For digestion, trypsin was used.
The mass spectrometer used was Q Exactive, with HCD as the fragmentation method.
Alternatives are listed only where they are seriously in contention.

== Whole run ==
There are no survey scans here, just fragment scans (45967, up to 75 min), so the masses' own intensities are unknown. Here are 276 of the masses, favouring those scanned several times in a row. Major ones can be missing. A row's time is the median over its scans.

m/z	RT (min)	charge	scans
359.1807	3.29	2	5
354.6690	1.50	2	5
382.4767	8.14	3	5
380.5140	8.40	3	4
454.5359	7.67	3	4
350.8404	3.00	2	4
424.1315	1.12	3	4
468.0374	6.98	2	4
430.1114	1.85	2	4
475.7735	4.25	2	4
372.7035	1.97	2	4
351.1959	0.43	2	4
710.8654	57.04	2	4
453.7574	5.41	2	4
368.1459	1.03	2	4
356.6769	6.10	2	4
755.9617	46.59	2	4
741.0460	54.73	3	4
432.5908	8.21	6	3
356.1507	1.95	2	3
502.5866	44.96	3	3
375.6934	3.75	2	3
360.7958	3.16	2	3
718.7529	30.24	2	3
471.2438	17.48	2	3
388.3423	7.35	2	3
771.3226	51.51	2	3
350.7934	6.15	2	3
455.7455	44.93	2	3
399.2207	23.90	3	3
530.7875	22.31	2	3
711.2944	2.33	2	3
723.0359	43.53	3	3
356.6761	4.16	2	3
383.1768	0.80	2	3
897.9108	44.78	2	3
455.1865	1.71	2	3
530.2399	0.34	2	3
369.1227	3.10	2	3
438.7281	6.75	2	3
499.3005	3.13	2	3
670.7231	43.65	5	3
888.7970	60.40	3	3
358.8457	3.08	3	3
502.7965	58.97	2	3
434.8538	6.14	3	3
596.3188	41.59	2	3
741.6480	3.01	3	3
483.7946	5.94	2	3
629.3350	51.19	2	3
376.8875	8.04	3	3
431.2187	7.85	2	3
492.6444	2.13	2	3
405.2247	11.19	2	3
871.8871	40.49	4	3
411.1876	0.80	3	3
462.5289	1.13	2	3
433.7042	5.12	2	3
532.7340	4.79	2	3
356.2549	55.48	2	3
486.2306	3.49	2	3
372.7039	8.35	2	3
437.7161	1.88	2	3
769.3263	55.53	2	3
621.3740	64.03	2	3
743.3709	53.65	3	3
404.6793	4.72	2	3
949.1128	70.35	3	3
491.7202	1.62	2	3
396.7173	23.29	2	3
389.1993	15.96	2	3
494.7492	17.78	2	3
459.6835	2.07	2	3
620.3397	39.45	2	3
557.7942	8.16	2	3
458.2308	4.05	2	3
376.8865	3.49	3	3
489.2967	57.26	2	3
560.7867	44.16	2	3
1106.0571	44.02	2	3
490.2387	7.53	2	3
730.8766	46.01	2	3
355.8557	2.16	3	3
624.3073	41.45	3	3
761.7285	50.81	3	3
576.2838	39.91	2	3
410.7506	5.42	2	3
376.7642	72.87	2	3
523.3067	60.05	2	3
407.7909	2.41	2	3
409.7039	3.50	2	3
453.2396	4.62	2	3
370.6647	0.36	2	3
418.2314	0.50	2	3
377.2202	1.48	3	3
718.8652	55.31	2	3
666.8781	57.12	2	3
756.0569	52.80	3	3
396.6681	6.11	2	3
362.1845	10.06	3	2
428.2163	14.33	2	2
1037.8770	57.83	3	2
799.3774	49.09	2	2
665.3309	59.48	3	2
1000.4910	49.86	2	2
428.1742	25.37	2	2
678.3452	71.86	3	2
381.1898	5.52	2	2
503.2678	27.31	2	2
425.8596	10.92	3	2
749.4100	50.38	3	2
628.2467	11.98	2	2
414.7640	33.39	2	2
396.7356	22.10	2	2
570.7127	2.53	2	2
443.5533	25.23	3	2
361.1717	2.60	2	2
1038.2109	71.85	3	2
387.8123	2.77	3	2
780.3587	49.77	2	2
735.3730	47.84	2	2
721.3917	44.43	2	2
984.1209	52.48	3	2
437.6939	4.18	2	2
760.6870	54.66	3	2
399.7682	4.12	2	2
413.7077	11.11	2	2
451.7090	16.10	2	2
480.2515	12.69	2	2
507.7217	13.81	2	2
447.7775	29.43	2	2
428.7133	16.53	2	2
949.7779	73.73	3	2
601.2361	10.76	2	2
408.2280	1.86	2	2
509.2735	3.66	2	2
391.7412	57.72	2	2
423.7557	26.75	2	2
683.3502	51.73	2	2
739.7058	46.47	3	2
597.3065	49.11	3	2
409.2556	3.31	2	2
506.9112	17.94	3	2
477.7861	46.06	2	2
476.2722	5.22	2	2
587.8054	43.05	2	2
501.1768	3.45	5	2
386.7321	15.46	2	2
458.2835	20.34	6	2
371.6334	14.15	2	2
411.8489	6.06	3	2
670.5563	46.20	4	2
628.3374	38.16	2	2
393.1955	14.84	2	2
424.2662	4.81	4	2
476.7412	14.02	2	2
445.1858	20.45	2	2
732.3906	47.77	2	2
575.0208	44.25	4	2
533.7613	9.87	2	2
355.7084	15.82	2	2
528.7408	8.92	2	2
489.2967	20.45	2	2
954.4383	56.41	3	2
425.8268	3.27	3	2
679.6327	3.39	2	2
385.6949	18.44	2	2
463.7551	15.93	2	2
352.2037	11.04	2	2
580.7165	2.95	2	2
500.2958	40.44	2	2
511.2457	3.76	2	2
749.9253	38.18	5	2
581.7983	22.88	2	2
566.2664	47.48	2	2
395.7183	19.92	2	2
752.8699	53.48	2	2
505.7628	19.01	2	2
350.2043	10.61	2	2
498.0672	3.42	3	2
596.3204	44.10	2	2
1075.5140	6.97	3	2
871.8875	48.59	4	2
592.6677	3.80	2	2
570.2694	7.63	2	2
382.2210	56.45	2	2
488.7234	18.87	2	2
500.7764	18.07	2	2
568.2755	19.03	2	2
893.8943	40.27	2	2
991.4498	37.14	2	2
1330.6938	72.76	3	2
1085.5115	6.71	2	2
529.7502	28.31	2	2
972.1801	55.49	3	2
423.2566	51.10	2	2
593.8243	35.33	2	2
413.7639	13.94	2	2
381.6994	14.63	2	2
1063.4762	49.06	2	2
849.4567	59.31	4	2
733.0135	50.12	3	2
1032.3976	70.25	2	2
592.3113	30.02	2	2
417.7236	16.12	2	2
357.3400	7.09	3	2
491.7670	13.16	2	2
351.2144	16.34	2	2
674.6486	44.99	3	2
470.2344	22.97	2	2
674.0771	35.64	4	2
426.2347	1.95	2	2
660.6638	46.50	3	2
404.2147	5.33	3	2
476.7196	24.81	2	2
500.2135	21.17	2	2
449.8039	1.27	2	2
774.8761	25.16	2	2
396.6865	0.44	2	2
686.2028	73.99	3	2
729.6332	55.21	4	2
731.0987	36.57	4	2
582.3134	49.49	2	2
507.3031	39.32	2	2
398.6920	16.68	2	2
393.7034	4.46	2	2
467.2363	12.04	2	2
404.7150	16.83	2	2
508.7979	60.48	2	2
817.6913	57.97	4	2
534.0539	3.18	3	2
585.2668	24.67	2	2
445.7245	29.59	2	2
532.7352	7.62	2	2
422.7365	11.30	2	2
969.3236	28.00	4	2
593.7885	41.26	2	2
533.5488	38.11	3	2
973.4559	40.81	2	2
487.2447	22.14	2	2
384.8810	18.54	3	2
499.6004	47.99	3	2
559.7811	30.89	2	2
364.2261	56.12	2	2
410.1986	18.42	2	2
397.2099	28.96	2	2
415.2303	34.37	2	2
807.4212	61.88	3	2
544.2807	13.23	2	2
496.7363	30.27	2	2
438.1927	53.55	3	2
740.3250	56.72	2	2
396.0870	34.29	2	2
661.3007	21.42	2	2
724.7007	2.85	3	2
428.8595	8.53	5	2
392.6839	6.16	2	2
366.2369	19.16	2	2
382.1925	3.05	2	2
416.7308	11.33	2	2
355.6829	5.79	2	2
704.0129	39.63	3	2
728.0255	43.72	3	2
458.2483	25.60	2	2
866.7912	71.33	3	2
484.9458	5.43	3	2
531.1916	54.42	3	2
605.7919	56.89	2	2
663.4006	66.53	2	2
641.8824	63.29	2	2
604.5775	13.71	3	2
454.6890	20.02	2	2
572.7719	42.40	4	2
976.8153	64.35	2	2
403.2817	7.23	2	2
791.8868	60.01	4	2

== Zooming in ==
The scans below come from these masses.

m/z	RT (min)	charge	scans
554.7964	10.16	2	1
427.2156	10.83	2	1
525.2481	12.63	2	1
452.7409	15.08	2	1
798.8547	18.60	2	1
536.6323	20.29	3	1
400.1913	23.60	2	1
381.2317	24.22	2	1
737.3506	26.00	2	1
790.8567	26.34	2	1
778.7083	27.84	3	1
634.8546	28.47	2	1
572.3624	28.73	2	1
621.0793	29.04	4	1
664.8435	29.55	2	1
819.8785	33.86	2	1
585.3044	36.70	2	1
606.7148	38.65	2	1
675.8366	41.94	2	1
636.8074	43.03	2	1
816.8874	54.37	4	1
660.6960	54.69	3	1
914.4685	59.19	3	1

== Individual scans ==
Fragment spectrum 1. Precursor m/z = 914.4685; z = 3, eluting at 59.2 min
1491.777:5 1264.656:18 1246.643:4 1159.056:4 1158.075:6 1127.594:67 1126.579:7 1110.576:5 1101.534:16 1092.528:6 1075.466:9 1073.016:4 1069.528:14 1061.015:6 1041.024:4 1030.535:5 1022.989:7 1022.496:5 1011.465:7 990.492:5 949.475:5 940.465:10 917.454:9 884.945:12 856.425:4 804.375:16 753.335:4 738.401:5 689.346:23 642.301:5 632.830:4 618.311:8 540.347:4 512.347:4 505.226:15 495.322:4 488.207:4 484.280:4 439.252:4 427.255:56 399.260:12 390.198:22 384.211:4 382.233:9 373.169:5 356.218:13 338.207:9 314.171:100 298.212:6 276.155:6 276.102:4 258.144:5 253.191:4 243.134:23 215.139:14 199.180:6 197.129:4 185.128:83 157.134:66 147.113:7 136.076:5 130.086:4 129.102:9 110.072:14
Peaks accounted for:
y1+ +K	147.113
y2+ +E	276.155
y3+ +N	390.198
y4+ +D	505.226
y5+ +L	618.311
y6+ +A	689.346
y7+ +D	804.375
y8+ +I	917.454
y10+ +PL	1127.594
y11+ +H	1264.656
y11++	632.830
y13+ +NI	1491.777
y16++ +GGY	884.945
y18++ +M[Oxidation]Q	1022.496
y19++ +T	1073.016
y20++ +G	1101.534
y21++ +L	1158.075
b2+ +AI	185.128
b3+ +E	314.171
b4+ +L	427.255
b5+ +L	540.347
b10+	1030.535
b16++	856.425
y1-H2O+	129.102
y1-NH3+	130.086
y2-H2O+	258.144
y3-NH3+	373.169
y10-NH3+	1110.576
y11-H2O+	1246.643
y17-NH3++	940.465
y18-CH4SO++	990.492
y19-CH4SO++	1041.024
y20-H2O++	1092.528
b11-H2O+	1069.528
a2+	157.134
a4+	399.260
a5+	512.347
int(IE-CO)	215.139
int(IE)	243.134
int(M[Oxidation]Q)	276.102
int(IEL-H2O)	338.207
int(IEL)	356.218
int(PLID)	439.252
Imm-H	110.072
Imm-Y	136.076
y18++ isotope	1022.989
Shortlist:
  AIELLGTM[Oxidation]QGGYNIHPLIDALDNEK | 99%

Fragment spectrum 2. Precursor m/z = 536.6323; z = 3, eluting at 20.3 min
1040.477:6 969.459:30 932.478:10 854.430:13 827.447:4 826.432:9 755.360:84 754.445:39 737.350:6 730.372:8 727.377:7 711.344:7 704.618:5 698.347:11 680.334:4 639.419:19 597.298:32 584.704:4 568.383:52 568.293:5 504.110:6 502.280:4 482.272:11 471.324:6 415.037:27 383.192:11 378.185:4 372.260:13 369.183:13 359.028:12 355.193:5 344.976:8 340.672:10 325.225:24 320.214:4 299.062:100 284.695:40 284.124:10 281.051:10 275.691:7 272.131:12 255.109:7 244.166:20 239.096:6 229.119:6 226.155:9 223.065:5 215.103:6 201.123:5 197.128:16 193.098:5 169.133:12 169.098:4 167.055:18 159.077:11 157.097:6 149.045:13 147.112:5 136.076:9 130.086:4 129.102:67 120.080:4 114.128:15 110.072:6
Peaks accounted for:
y1+ +K	147.112
y2+ +P	244.166
y3+ +K	372.260
y4+ +V	471.324
y5+ +P	568.383
y5++	284.695
y6+ +A	639.419
y6++	320.214
y7+ +D	754.445
b2+ +DR	272.131
b3+ +P	369.183
b4+ +L	482.272
b5+ +D	597.298
b6+ +T	698.347
b7+ +G	755.360
b7++	378.185
b8+ +V	854.430
b9+ +D	969.459
y1-H2O+	129.102
y1-NH3+	130.086
y2-H2O+	226.155
b2-NH3+	255.109
b6-H2O+	680.334
b6-H2O++	340.672
b7-H2O+	737.350
a7+	727.377
int(GV)	157.097
int(TG)	159.077
int(AP)	169.098
int(PV-CO)	169.133
int(PV)	197.128
int(LD-CO)	201.123
int(VD)	215.103
int(LD)	229.119
int(DAP)	284.124
int(PVK)	325.225
int(VDAP)	383.192
Shortlist:
  DRPLDTGVDAPVKPK | 99%

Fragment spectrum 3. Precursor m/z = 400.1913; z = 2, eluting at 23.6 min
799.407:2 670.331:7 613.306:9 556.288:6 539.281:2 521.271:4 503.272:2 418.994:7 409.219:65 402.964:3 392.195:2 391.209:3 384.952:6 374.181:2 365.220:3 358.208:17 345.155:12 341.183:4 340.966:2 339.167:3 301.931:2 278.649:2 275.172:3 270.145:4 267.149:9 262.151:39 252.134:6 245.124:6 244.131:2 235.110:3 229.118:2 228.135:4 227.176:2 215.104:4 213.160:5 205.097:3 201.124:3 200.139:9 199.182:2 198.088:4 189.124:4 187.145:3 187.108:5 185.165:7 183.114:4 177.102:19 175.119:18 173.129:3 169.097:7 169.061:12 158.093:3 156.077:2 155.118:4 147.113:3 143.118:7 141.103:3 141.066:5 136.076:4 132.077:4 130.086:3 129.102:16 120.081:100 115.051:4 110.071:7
Peaks accounted for:
y1+ +R	175.119
y2+ +S	262.151
y3+ +F	409.219
y4+ +F	556.288
y4++	278.649
y5+ +G	613.306
y6+ +G	670.331
y1-NH3+	158.093
y2-NH3+	245.124
y3-H2O+	391.209
y3-NH3+	392.195
b2-H2O+	169.061
int(GG)	115.051
int(GF-CO)	177.102
int(GF)	205.097
int(FS)	235.110
Imm-F	120.081
Shortlist:
  EGGFFSR | 99%

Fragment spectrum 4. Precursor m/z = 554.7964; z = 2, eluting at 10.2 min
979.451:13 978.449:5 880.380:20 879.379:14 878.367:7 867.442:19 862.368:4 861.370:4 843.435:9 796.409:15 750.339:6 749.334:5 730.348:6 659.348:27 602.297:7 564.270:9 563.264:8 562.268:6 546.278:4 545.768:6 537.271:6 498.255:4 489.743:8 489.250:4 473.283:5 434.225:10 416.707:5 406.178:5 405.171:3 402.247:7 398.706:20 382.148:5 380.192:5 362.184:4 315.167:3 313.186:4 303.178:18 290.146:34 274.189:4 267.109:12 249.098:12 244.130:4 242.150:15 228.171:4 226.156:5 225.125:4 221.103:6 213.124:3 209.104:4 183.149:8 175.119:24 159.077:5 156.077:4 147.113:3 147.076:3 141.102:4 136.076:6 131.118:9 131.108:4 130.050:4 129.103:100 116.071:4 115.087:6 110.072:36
Peaks accounted for:
y1+ +R	175.119
y2+ +Q	303.178
y3+ +V	402.247
y4+ +A	473.283
y6+ +GE	659.348
y7+ +H	796.409
y7++	398.706
y8+ +A	867.442
y8++	434.225
y9++ +Q	498.255
b2+ +LQ	242.150
b3+ +A	313.186
y9-NH3++	489.743
b2-NH3+	225.125
prec-NH3++	546.278
Imm-H	110.072
Shortlist:
  LQAHGEAVQR | 99%

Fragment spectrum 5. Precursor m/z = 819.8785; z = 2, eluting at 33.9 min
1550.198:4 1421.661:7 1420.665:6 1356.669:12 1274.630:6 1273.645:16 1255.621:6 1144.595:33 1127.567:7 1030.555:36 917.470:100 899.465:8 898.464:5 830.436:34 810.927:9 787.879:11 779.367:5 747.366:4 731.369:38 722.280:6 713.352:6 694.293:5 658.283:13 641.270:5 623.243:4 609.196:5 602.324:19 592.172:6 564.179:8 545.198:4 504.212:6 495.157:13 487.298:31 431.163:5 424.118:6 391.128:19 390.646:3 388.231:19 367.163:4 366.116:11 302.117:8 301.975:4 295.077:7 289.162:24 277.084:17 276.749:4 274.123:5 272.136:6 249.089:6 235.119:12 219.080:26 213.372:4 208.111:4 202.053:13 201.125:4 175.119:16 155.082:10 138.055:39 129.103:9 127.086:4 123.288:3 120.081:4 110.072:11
Peaks accounted for:
y1+ +R	175.119
y2+ +N	289.162
y3+ +V	388.231
y4+ +V	487.298
y5+ +D	602.324
y6+ +E	731.369
y7+ +V	830.436
y8+ +S	917.470
y9+ +L	1030.555
y10+ +N	1144.595
y11+ +E	1273.645
y12+ +M[Oxidation]	1420.665
b2+ +AM[Oxidation]	219.080
b3+ +M[Oxidation]	366.116
b4+ +E	495.157
b5+ +N	609.196
b6+ +L	722.280
y2-NH3+	272.136
y6-H2O+	713.352
y8-H2O+	899.465
y10-NH3+	1127.567
y11-H2O+	1255.621
y12-CH4SO+	1356.669
b2-CH4SO+	155.082
b3-CH4SO+	302.117
b4-CH4SO+	431.163
b5-CH4SO+	545.198
b5-NH3+	592.172
b6-CH4SO+	658.283
a6+	694.293
prec-CH4SO++	787.879
int(LS)	201.125
int(M[Oxidation]E-CO)	249.089
int(M[Oxidation]E)	277.084
int(M[Oxidation]M[Oxidation])	295.077
int(M[Oxidation]EN)	391.128
int(M[Oxidation]M[Oxidation]E)	424.118
int(M[Oxidation]ENL)	504.212
y12+ isotope	1421.661
Shortlist:
  AM[Oxidation]M[Oxidation]ENLSVEDVVNR | 99%

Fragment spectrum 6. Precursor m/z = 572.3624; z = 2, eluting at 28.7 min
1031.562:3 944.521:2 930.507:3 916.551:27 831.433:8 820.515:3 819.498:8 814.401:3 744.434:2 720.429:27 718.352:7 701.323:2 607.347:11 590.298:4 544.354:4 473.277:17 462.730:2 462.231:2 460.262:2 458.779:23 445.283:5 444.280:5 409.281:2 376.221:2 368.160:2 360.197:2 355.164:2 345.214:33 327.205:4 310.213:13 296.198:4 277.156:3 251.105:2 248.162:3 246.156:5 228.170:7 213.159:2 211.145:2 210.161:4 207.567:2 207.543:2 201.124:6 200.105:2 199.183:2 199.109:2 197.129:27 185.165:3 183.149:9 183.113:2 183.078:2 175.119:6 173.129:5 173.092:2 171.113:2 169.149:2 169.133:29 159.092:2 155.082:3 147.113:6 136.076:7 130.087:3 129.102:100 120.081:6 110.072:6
Peaks accounted for:
y1+ +K	147.113
y2+ +T	248.162
y3+ +P	345.214
y4+ +V	444.280
y5+ +Y	607.347
y6+ +I	720.429
y7+ +V	819.498
y8+ +P	916.551
y8++	458.779
b2+ +KV	228.170
y1-H2O+	129.102
y1-NH3+	130.087
y3-H2O+	327.205
b2-H2O+	210.161
b2-NH3+	211.145
int(VPV)	296.198
int(PVI)	310.213
int(VIY)	376.221
int(VPVI)	409.281
int(PVIY)	473.277
Imm-Y	136.076
Shortlist:
  KVPVIYVPTK | 99%
Apparently also in the isolation window: ISILQQTDAR (2+), giving y1+ 175.119, b2+ 201.124, y2+ 246.156, y4+ 462.231, y6+ 718.352, y7+ 831.433, y8+ 944.521

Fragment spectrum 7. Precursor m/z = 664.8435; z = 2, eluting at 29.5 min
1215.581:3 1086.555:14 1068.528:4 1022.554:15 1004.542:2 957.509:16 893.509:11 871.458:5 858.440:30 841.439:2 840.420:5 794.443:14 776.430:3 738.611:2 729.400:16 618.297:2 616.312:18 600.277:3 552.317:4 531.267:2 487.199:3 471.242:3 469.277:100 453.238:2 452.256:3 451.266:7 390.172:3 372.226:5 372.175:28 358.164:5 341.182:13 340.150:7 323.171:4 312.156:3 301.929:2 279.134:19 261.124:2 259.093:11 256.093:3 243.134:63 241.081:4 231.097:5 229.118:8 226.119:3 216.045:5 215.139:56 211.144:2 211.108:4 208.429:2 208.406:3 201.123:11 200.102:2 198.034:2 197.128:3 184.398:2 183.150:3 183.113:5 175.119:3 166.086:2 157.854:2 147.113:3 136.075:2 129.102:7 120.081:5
Peaks accounted for:
y1+ +K	147.113
y3+ +PQ	372.226
y4+ +P	469.277
y5+ +M[Oxidation]	616.312
y6+ +L	729.400
y7+ +E	858.440
y8+ +V	957.509
y9+ +E	1086.555
y10+ +E	1215.581
b2+ +IE	243.134
b3+ +E	372.175
b4+ +V	471.242
b5+ +E	600.277
y1-H2O+	129.102
y4-H2O+	451.266
y4-NH3+	452.256
y5-CH4SO+	552.317
y7-CH4SO+	794.443
y7-H2O+	840.420
y8-CH4SO+	893.509
y9-CH4SO+	1022.554
y9-H2O+	1068.528
b4-H2O+	453.238
a2+	215.139
int(EV-CO)	201.123
int(EV-H2O)	211.108
int(PQ)	226.119
int(EV)	229.118
int(EE-CO)	231.097
int(EE-H2O)	241.081
int(EE)	259.093
int(PPQ)	323.171
int(EEV-H2O)	340.150
int(EEV)	358.164
int(ELM[Oxidation])	390.172
Shortlist:
  IEEVELM[Oxidation]PPQK | 99%

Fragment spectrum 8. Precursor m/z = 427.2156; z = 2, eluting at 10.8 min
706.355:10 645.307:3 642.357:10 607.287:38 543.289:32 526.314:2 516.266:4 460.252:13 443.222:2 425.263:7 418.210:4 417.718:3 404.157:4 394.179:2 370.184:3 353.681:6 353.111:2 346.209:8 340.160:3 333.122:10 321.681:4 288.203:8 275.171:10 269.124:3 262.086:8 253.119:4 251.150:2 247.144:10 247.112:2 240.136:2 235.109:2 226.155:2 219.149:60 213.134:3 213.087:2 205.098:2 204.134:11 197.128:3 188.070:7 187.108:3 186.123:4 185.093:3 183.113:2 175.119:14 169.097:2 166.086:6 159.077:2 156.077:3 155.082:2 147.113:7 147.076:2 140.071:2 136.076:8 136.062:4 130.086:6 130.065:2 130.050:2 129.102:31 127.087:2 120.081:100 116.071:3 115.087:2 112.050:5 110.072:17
Peaks accounted for:
y1+ +K	147.113
y2+ +G	204.134
y3+ +A	275.171
y4+ +A	346.209
y5+ +N	460.252
y6+ +M[Oxidation]	607.287
y7+ +V	706.355
y7++	353.681
b2+ +FV	247.144
b3+ +M[Oxidation]	394.179
y1-H2O+	129.102
y1-NH3+	130.086
y2-H2O+	186.123
y2-NH3+	187.108
y5-NH3+	443.222
y6-CH4SO+	543.289
y7-CH4SO+	642.357
y7-CH4SO++	321.681
a2+	219.149
prec-H2O++	418.210
int(VM[Oxidation])	247.112
int(M[Oxidation]N)	262.086
int(M[Oxidation]NA)	333.122
int(M[Oxidation]NAA)	404.157
Imm-F	120.081
Shortlist:
  FVM[Oxidation]NAAGK | 99%

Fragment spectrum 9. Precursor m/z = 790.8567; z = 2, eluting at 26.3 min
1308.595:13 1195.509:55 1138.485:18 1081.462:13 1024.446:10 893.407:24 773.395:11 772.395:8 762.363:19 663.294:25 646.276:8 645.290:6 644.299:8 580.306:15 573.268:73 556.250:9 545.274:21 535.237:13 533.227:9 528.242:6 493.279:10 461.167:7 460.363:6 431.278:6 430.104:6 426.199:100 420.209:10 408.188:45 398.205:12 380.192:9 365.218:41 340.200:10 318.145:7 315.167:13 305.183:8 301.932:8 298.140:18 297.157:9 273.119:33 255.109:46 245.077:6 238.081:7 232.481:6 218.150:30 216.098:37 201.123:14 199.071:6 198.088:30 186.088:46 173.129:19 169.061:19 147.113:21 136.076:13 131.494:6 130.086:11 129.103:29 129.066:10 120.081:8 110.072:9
Peaks accounted for:
y1+ +K	147.113
y2+ +A	218.150
y3+ +S	305.183
y4+ +D	420.209
y5+ +D	535.237
y6+ +Q	663.294
y7+ +V	762.363
y8+ +M	893.407
y9+ +M	1024.446
y10+ +G	1081.462
y11+ +G	1138.485
y12+ +G	1195.509
y13+ +L	1308.595
b2+ +GQ	186.088
b3+ +S	273.119
y1-H2O+	129.103
y1-NH3+	130.086
y2-NH3+	201.123
y6-H2O+	645.290
b2-NH3+	169.061
b3-H2O+	255.109
b5-NH3+	426.199
int(QS-H2O)	198.088
int(QS)	216.098
int(SLGG)	315.167
Shortlist:
  GQSLGGGMMVQDDSAK | 99%

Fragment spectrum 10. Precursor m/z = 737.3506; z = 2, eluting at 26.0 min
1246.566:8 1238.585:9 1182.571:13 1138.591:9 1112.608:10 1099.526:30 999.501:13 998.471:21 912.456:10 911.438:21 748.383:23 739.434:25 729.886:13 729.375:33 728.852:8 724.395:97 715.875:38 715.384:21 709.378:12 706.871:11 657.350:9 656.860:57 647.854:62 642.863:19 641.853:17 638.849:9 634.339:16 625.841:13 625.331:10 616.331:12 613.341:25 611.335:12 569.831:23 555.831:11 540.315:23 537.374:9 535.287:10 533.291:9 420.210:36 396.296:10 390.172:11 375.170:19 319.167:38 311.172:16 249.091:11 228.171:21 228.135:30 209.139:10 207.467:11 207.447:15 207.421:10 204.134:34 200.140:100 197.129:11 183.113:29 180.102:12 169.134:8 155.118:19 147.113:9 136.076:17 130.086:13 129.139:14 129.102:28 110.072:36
Peaks accounted for:
y1+ +K	147.113
y2+ +G	204.134
y4+ +TN[Deamidated]	420.210
y5+ +L	533.291
y6+ +T	634.339
y7+ +N	748.383
y8+ +Y	911.438
y9+ +S	998.471
y10+ +T	1099.526
y11+ +M[Oxidation]	1246.566
b2+ +NL	228.135
b3+ +M[Oxidation]	375.170
y1-H2O+	129.102
y1-NH3+	130.086
y6-H2O+	616.331
y11-CH4SO+	1182.571
b3-CH4SO+	311.172
a2+	200.140
Imm-Y	136.076
Shortlist:
  NLM[Oxidation]TSYNTLTN[Deamidated]GK | 98%

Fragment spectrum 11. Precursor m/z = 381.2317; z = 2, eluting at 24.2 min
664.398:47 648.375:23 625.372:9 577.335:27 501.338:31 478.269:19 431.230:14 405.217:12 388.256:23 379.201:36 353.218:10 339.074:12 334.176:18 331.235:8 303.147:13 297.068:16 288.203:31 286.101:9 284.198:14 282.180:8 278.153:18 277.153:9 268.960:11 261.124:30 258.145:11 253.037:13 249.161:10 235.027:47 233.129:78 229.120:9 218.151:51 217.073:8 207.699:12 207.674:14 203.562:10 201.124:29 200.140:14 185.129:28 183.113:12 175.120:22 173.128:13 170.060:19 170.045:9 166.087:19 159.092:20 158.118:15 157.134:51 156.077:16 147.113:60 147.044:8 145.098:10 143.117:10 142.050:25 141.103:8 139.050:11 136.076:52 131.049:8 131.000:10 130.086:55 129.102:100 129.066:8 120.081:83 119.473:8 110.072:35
Peaks accounted for:
y1+ +K	147.113
y2+ +M	278.153
y3+ +T	379.201
y4+ +V	478.269
y5+ +V	577.335
y6+ +A	648.375
b2+ +LA	185.129
b3+ +V	284.198
y1-H2O+	129.102
y1-NH3+	130.086
y2-NH3+	261.124
a2+	157.134
Shortlist:
  LAVVTMK | 98%
Apparently also in the isolation window: PYLGIAK (2+), giving y2+ 218.151, y3+ 331.235, y4+ 388.256, b4+ 431.230, y5+ 501.338, y6+ 664.398

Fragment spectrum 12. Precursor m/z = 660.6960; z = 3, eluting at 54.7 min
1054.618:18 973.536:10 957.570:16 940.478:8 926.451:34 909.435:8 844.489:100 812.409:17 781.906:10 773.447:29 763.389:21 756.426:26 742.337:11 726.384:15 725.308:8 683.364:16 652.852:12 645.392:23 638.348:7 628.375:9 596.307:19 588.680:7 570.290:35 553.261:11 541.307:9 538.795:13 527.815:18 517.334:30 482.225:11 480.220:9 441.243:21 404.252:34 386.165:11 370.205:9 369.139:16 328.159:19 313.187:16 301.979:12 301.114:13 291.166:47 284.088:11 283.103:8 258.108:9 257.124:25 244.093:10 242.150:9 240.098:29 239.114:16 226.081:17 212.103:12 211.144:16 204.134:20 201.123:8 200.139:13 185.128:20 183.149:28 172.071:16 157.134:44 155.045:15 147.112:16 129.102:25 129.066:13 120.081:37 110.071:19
Peaks accounted for:
y1+ +K	147.112
y2+ +G	204.134
y3+ +S	291.166
y4+ +L	404.252
y5+ +I	517.334
y6+ +Q	645.392
y7+ +Q	773.447
y8+ +A	844.489
y9+ +L	957.570
y10+ +P	1054.618
y10++	527.815
b2+ +AI	185.128
b3+ +Q	313.187
b4+ +Q	441.243
b5+ +E	570.290
b6+ +I	683.364
b7+ +E	812.409
b8+ +N	926.451
y1-H2O+	129.102
y6-NH3+	628.375
y7-NH3+	756.426
b5-NH3+	553.261
b8-NH3+	909.435
a2+	157.134
int(PL-CO)	183.149
int(LS)	201.123
int(PL)	211.144
int(NP)	212.103
int(EN-H2O)	226.081
int(QE-H2O)	240.098
int(IQ)	242.150
int(EN)	244.093
int(QQ)	257.124
int(QE)	258.108
int(AQQ)	328.159
int(IQQ)	370.205
int(QQE)	386.165
Shortlist:
  AIQQEIENPLAQQILSGK | 99%

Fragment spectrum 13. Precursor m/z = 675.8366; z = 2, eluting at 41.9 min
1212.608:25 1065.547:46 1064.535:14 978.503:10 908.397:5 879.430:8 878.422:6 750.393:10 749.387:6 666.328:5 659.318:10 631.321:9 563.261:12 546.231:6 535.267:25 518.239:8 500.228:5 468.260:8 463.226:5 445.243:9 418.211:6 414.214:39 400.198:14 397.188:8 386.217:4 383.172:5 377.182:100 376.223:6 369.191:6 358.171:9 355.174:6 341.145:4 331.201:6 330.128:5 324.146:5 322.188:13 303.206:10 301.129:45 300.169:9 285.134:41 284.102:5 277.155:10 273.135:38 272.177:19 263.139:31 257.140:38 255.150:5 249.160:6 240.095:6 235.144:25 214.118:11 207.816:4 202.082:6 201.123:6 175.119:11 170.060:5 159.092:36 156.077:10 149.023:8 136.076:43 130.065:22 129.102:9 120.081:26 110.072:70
Peaks accounted for: no assignments
Shortlist: unassigned

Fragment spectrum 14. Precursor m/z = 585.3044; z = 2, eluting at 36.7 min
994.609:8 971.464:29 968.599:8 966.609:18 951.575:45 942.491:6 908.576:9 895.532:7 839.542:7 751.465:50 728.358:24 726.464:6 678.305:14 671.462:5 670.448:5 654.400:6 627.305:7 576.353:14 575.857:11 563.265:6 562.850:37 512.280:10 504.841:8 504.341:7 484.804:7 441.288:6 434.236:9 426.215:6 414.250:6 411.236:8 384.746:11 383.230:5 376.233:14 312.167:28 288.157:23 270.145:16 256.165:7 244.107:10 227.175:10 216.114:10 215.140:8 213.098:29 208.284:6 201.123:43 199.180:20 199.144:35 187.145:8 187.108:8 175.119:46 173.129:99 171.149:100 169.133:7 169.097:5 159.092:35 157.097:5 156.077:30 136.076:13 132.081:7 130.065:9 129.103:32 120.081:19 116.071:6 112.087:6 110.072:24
Peaks accounted for:
y1+ +H	156.077
y2+ +G	213.098
y3+ +V	312.167
y4+ +V	411.236
y5+ +T	512.280
y6+ +D	627.305
y7+ +T	728.358
y9+ +GW	971.464
b2+ +VV	199.144
b3+ +G	256.165
a2+	171.149
Imm-H	110.072
Imm-W	159.092
Shortlist:
  VVGWTDTVVGH | 99%

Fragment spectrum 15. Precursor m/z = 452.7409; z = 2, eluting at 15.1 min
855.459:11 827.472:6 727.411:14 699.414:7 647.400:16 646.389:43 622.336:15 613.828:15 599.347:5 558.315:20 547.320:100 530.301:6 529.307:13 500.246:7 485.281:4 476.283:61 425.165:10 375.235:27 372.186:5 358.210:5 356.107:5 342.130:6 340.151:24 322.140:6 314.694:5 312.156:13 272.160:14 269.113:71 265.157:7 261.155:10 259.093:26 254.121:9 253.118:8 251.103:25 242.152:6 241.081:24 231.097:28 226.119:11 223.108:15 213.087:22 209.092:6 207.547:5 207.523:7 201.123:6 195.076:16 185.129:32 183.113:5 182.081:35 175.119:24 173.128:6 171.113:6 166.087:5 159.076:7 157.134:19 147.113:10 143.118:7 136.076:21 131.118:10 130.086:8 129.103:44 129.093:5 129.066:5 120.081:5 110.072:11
Peaks accounted for:
y1+ +R	175.119
y3+ +SI	375.235
y4+ +T	476.283
y5+ +A	547.320
y6+ +V	646.389
b2+ +EE	259.093
y3-NH3+	358.210
y5-H2O+	529.307
y5-H2O++	265.157
y6-H2O++	314.694
b2-H2O+	241.081
b3-H2O+	340.151
a2+	231.097
int(VAT)	272.160
Shortlist:
  EEVATSIR | 99%

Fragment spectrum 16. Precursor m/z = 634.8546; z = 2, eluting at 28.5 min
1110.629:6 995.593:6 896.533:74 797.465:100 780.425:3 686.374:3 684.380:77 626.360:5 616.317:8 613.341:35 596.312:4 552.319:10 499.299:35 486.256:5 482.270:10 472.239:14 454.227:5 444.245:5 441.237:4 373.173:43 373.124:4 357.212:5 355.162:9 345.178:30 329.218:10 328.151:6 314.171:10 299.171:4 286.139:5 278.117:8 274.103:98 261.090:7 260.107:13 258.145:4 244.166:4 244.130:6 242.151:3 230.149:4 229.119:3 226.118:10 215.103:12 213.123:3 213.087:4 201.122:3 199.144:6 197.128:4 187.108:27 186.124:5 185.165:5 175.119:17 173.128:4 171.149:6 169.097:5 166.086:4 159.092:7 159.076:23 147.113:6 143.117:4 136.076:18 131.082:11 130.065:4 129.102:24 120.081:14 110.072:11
Peaks accounted for:
y1+ +R	175.119
y4+ +PQV	499.299
y5+ +N	613.341
y6+ +A	684.380
y7+ +L	797.465
y8+ +V	896.533
y9+ +V	995.593
y10+ +D	1110.629
b2+ +SA	159.076
b3+ +D	274.103
b4+ +V	373.173
b5+ +V	472.239
y4-NH3+	482.270
y5-NH3+	596.312
b4-H2O+	355.162
b5-H2O+	454.227
a2+	131.082
a4+	345.178
a5+	444.245
int(VV-CO)	171.149
int(DV-CO)	187.108
int(VV)	199.144
int(DV)	215.103
int(PQ)	226.118
int(ADV)	286.139
int(LAN)	299.171
int(DVV)	314.171
Shortlist:
  SADVVLANPQVR | 99%

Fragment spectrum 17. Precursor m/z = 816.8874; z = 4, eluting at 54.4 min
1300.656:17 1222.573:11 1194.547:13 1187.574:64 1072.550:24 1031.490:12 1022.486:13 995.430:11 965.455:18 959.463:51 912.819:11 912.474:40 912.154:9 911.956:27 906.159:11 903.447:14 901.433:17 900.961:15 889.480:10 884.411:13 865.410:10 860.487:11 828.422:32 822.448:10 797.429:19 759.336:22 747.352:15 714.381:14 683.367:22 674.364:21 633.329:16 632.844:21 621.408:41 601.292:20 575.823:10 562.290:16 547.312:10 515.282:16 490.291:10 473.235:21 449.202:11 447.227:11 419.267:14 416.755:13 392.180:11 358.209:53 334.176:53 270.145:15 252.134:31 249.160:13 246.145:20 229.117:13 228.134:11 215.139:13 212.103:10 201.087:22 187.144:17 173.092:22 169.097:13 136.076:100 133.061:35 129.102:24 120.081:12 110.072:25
Peaks accounted for:
y4+	447.227
y6+ +NW	747.352
y7+ +H	884.411
y8+ +F	1031.490
y9+ +Y	1194.547
y12++ +GHE	759.336
y14++ +VI	865.410
y16++ +EA	965.455
b2+ +AE	201.087
b9+	995.430
b11+ +LN	1222.573
a2+	173.092
int(DYL)	392.180
Imm-H	110.072
Imm-F	120.081
Imm-Y	136.076
Shortlist:
  AETATDKDYLNIEAVIGHEYFHNWTGNR | 90%

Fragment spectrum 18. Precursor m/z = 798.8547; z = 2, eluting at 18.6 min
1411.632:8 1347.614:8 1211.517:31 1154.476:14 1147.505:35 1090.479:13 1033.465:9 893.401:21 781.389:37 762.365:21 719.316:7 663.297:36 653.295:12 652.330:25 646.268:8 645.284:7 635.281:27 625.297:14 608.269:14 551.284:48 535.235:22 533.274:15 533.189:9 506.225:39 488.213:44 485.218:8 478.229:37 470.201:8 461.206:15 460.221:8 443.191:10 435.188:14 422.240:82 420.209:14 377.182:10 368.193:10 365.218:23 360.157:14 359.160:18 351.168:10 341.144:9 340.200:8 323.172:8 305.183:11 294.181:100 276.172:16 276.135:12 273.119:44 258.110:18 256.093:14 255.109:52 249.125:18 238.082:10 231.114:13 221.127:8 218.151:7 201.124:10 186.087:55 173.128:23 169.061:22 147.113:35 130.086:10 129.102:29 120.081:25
Compared with scan 9, this peptide measures about 16.00 Da heavier. Shared peaks include that scan's y1+, y2+, y3+, y4+, y5+, y6+, y7+ and y8+. Moved by the same mass: that scan's y11+ to 1154.476, y12+ to 1211.517.
Peaks accounted for:
y1+ +K	147.113
y2+ +A	218.151
y3+ +S	305.183
y4+ +D	420.209
y5+ +D	535.235
y6+ +Q	663.297
y7+ +V	762.365
y8+ +M	893.401
y11+ +GGM[Oxidation]	1154.476
y12+ +G	1211.517
y14+ +SL	1411.632
b2+ +GQ	186.087
b3+ +S	273.119
y1-H2O+	129.102
y1-NH3+	130.086
y2-NH3+	201.124
y6-H2O+	645.284
y6-NH3+	646.268
y10-CH4SO+	1033.465
y11-CH4SO+	1090.479
y12-CH4SO+	1147.505
y14-CH4SO+	1347.614
b2-NH3+	169.061
b3-H2O+	255.109
b3-NH3+	256.093
b4-H2O+	368.193
Shortlist:
  GQSLGGGM[Oxidation]MVQDDSAK | 98%

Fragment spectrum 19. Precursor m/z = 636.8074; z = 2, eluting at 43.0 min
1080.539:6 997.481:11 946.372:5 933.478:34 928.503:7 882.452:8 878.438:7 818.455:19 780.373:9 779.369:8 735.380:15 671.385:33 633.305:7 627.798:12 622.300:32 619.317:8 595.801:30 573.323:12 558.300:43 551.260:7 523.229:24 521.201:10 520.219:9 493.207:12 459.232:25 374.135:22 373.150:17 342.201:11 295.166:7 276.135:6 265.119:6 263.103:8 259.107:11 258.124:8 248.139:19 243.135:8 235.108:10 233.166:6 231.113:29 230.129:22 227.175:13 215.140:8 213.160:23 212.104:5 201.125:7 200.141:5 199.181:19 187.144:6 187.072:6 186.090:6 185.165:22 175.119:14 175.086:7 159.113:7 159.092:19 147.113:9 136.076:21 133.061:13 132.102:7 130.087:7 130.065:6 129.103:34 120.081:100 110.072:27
Peaks accounted for:
y1+ +R	175.119
y4+ +NSM[Oxidation]	523.229
y5+ +V	622.300
y6+ +L	735.380
y7+ +F	882.452
y8+ +D	997.481
b2+ +QF	276.135
y4-CH4SO+	459.232
y5-CH4SO+	558.300
y6-CH4SO+	671.385
y7-CH4SO+	818.455
y8-CH4SO+	933.478
b2-H2O+	258.124
b2-NH3+	259.107
b3-H2O+	373.150
b3-NH3+	374.135
b4-H2O+	520.219
b4-NH3+	521.201
b5-H2O+	633.305
a2+	248.139
prec-H2O++	627.798
Imm-F	120.081
Shortlist:
  QFDFLVNSM[Oxidation]R | 99%

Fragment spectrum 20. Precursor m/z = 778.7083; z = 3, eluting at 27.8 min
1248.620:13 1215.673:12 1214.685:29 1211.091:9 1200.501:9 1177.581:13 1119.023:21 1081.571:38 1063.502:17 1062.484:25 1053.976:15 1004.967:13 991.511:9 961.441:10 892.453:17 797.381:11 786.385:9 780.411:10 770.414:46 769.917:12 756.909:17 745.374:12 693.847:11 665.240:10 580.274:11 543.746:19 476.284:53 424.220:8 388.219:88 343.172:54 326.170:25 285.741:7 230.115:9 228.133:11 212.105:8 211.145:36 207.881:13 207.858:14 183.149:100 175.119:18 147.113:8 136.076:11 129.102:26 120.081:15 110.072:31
Peaks accounted for:
y1+ +K	147.113
y4+ +PGS	388.219
y7+ +TQQ	745.374
y8+ +F	892.453
y9+ +V	991.511
y11+ +GE	1177.581
y12+ +A	1248.620
y19++	1004.967
y20++ +D	1062.484
y21++ +L	1119.023
b2+ +PL	211.145
b3+ +D	326.170
b10++	543.746
y1-H2O+	129.102
y20-NH3++	1053.976
a2+	183.149
int(TQ-H2O)	212.105
int(TQ)	230.115
Imm-H	110.072
Imm-F	120.081
Imm-Y	136.076
Shortlist:
  PLDSSTGQYHAGEVFTQQPGSK | 99%

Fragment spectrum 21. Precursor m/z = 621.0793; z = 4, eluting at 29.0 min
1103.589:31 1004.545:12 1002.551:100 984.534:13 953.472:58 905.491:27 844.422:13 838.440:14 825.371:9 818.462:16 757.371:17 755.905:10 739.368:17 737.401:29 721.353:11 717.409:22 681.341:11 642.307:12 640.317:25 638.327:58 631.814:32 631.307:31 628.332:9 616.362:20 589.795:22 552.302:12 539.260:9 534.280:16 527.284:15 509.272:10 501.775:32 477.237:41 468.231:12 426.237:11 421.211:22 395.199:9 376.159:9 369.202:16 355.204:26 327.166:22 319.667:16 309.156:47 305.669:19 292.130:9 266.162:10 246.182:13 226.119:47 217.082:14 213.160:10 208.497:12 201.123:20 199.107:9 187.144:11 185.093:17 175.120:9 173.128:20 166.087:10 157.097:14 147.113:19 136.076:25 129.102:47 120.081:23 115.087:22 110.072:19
Peaks accounted for:
y1+ +K	147.113
y2+ +V	246.182
y5+ +LQE	616.362
y6+ +T	717.409
y7+ +T	818.462
y8+ +S	905.491
y9+ +P	1002.551
y9++	501.775
y10+ +T	1103.589
y10++	552.302
b2+ +KH	266.162
b3+ +E	395.199
b5+ +SG	539.260
b6+ +V	638.327
b6++	319.667
b7+ +V	737.401
b7++	369.202
b8+ +T	838.440
b9+ +D	953.472
b9++	477.237
b11++ +PQ	589.795
b12++ +T	640.317
y1-H2O+	129.102
y9-H2O+	984.534
y14-H2O++	755.905
b9-H2O++	468.231
b12-H2O++	631.307
b12-NH3++	631.814
b13-NH3++	681.341
int(GV)	157.097
int(VT-CO)	173.128
int(PS)	185.093
int(TP)	199.107
int(VT)	201.123
int(ES)	217.082
int(PQ)	226.119
int(PQT-H2O)	309.156
int(PQT)	327.166
int(PQTV)	426.237
int(PQTVT)	527.284
int(PSTTLQ)	628.332
Imm-H	110.072
Shortlist:
  KHESGVVTDPQTVTPSTTLQEVK | 99%

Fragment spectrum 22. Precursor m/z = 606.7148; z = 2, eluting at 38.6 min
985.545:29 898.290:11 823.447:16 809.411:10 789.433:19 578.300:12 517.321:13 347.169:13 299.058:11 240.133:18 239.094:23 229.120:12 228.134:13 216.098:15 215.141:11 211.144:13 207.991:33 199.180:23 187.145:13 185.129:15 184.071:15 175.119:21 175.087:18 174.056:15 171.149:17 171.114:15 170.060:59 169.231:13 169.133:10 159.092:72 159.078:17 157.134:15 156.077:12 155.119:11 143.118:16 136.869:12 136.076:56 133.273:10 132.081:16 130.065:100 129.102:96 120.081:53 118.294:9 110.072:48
Peaks accounted for: no assignments
Shortlist: none found

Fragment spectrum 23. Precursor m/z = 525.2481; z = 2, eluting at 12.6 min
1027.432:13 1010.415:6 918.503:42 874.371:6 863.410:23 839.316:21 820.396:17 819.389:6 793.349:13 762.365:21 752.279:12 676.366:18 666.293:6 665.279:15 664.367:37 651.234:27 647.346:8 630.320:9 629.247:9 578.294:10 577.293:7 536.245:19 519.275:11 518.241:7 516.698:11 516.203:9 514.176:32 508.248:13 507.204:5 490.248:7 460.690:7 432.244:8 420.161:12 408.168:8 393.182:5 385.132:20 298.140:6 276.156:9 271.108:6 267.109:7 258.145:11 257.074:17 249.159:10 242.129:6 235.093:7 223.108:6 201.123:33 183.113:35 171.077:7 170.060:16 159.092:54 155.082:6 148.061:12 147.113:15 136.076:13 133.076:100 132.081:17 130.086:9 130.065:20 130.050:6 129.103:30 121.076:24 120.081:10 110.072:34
Peaks accounted for:
y1+ +K	147.113
y2+ +E	276.156
y4+ +GV	432.244
y5+ +S	519.275
y7+ +DQ	762.365
y8+ +T	863.410
y1-H2O+	129.103
y1-NH3+	130.086
y2-H2O+	258.145
Imm-W	159.092
Shortlist:
  WTDQSGVEK | 99%

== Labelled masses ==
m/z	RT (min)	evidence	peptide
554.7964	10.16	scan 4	LQAHGEAVQR
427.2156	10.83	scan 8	FVM[Oxidation]NAAGK
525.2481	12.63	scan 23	WTDQSGVEK
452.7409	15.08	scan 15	EEVATSIR
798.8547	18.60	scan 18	GQSLGGGM[Oxidation]MVQDDSAK
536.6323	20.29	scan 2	DRPLDTGVDAPVKPK
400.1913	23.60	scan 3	EGGFFSR
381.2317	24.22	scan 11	LAVVTMK
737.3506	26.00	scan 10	NLM[Oxidation]TSYNTLTN[Deamidated]GK
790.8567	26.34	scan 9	GQSLGGGMMVQDDSAK
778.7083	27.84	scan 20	PLDSSTGQYHAGEVFTQQPGSK
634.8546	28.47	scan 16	SADVVLANPQVR
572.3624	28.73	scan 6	KVPVIYVPTK
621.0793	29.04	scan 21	KHESGVVTDPQTVTPSTTLQEVK
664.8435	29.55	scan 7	IEEVELM[Oxidation]PPQK
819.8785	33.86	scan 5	AM[Oxidation]M[Oxidation]ENLSVEDVVNR
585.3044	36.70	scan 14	VVGWTDTVVGH
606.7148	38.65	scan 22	no label
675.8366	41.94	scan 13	no label
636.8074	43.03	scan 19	QFDFLVNSM[Oxidation]R
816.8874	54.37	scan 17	AETATDKDYLNIEAVIGHEYFHNWTGNR
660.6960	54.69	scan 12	AIQQEIENPLAQQILSGK
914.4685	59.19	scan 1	AIELLGTM[Oxidation]QGGYNIHPLIDALDNEK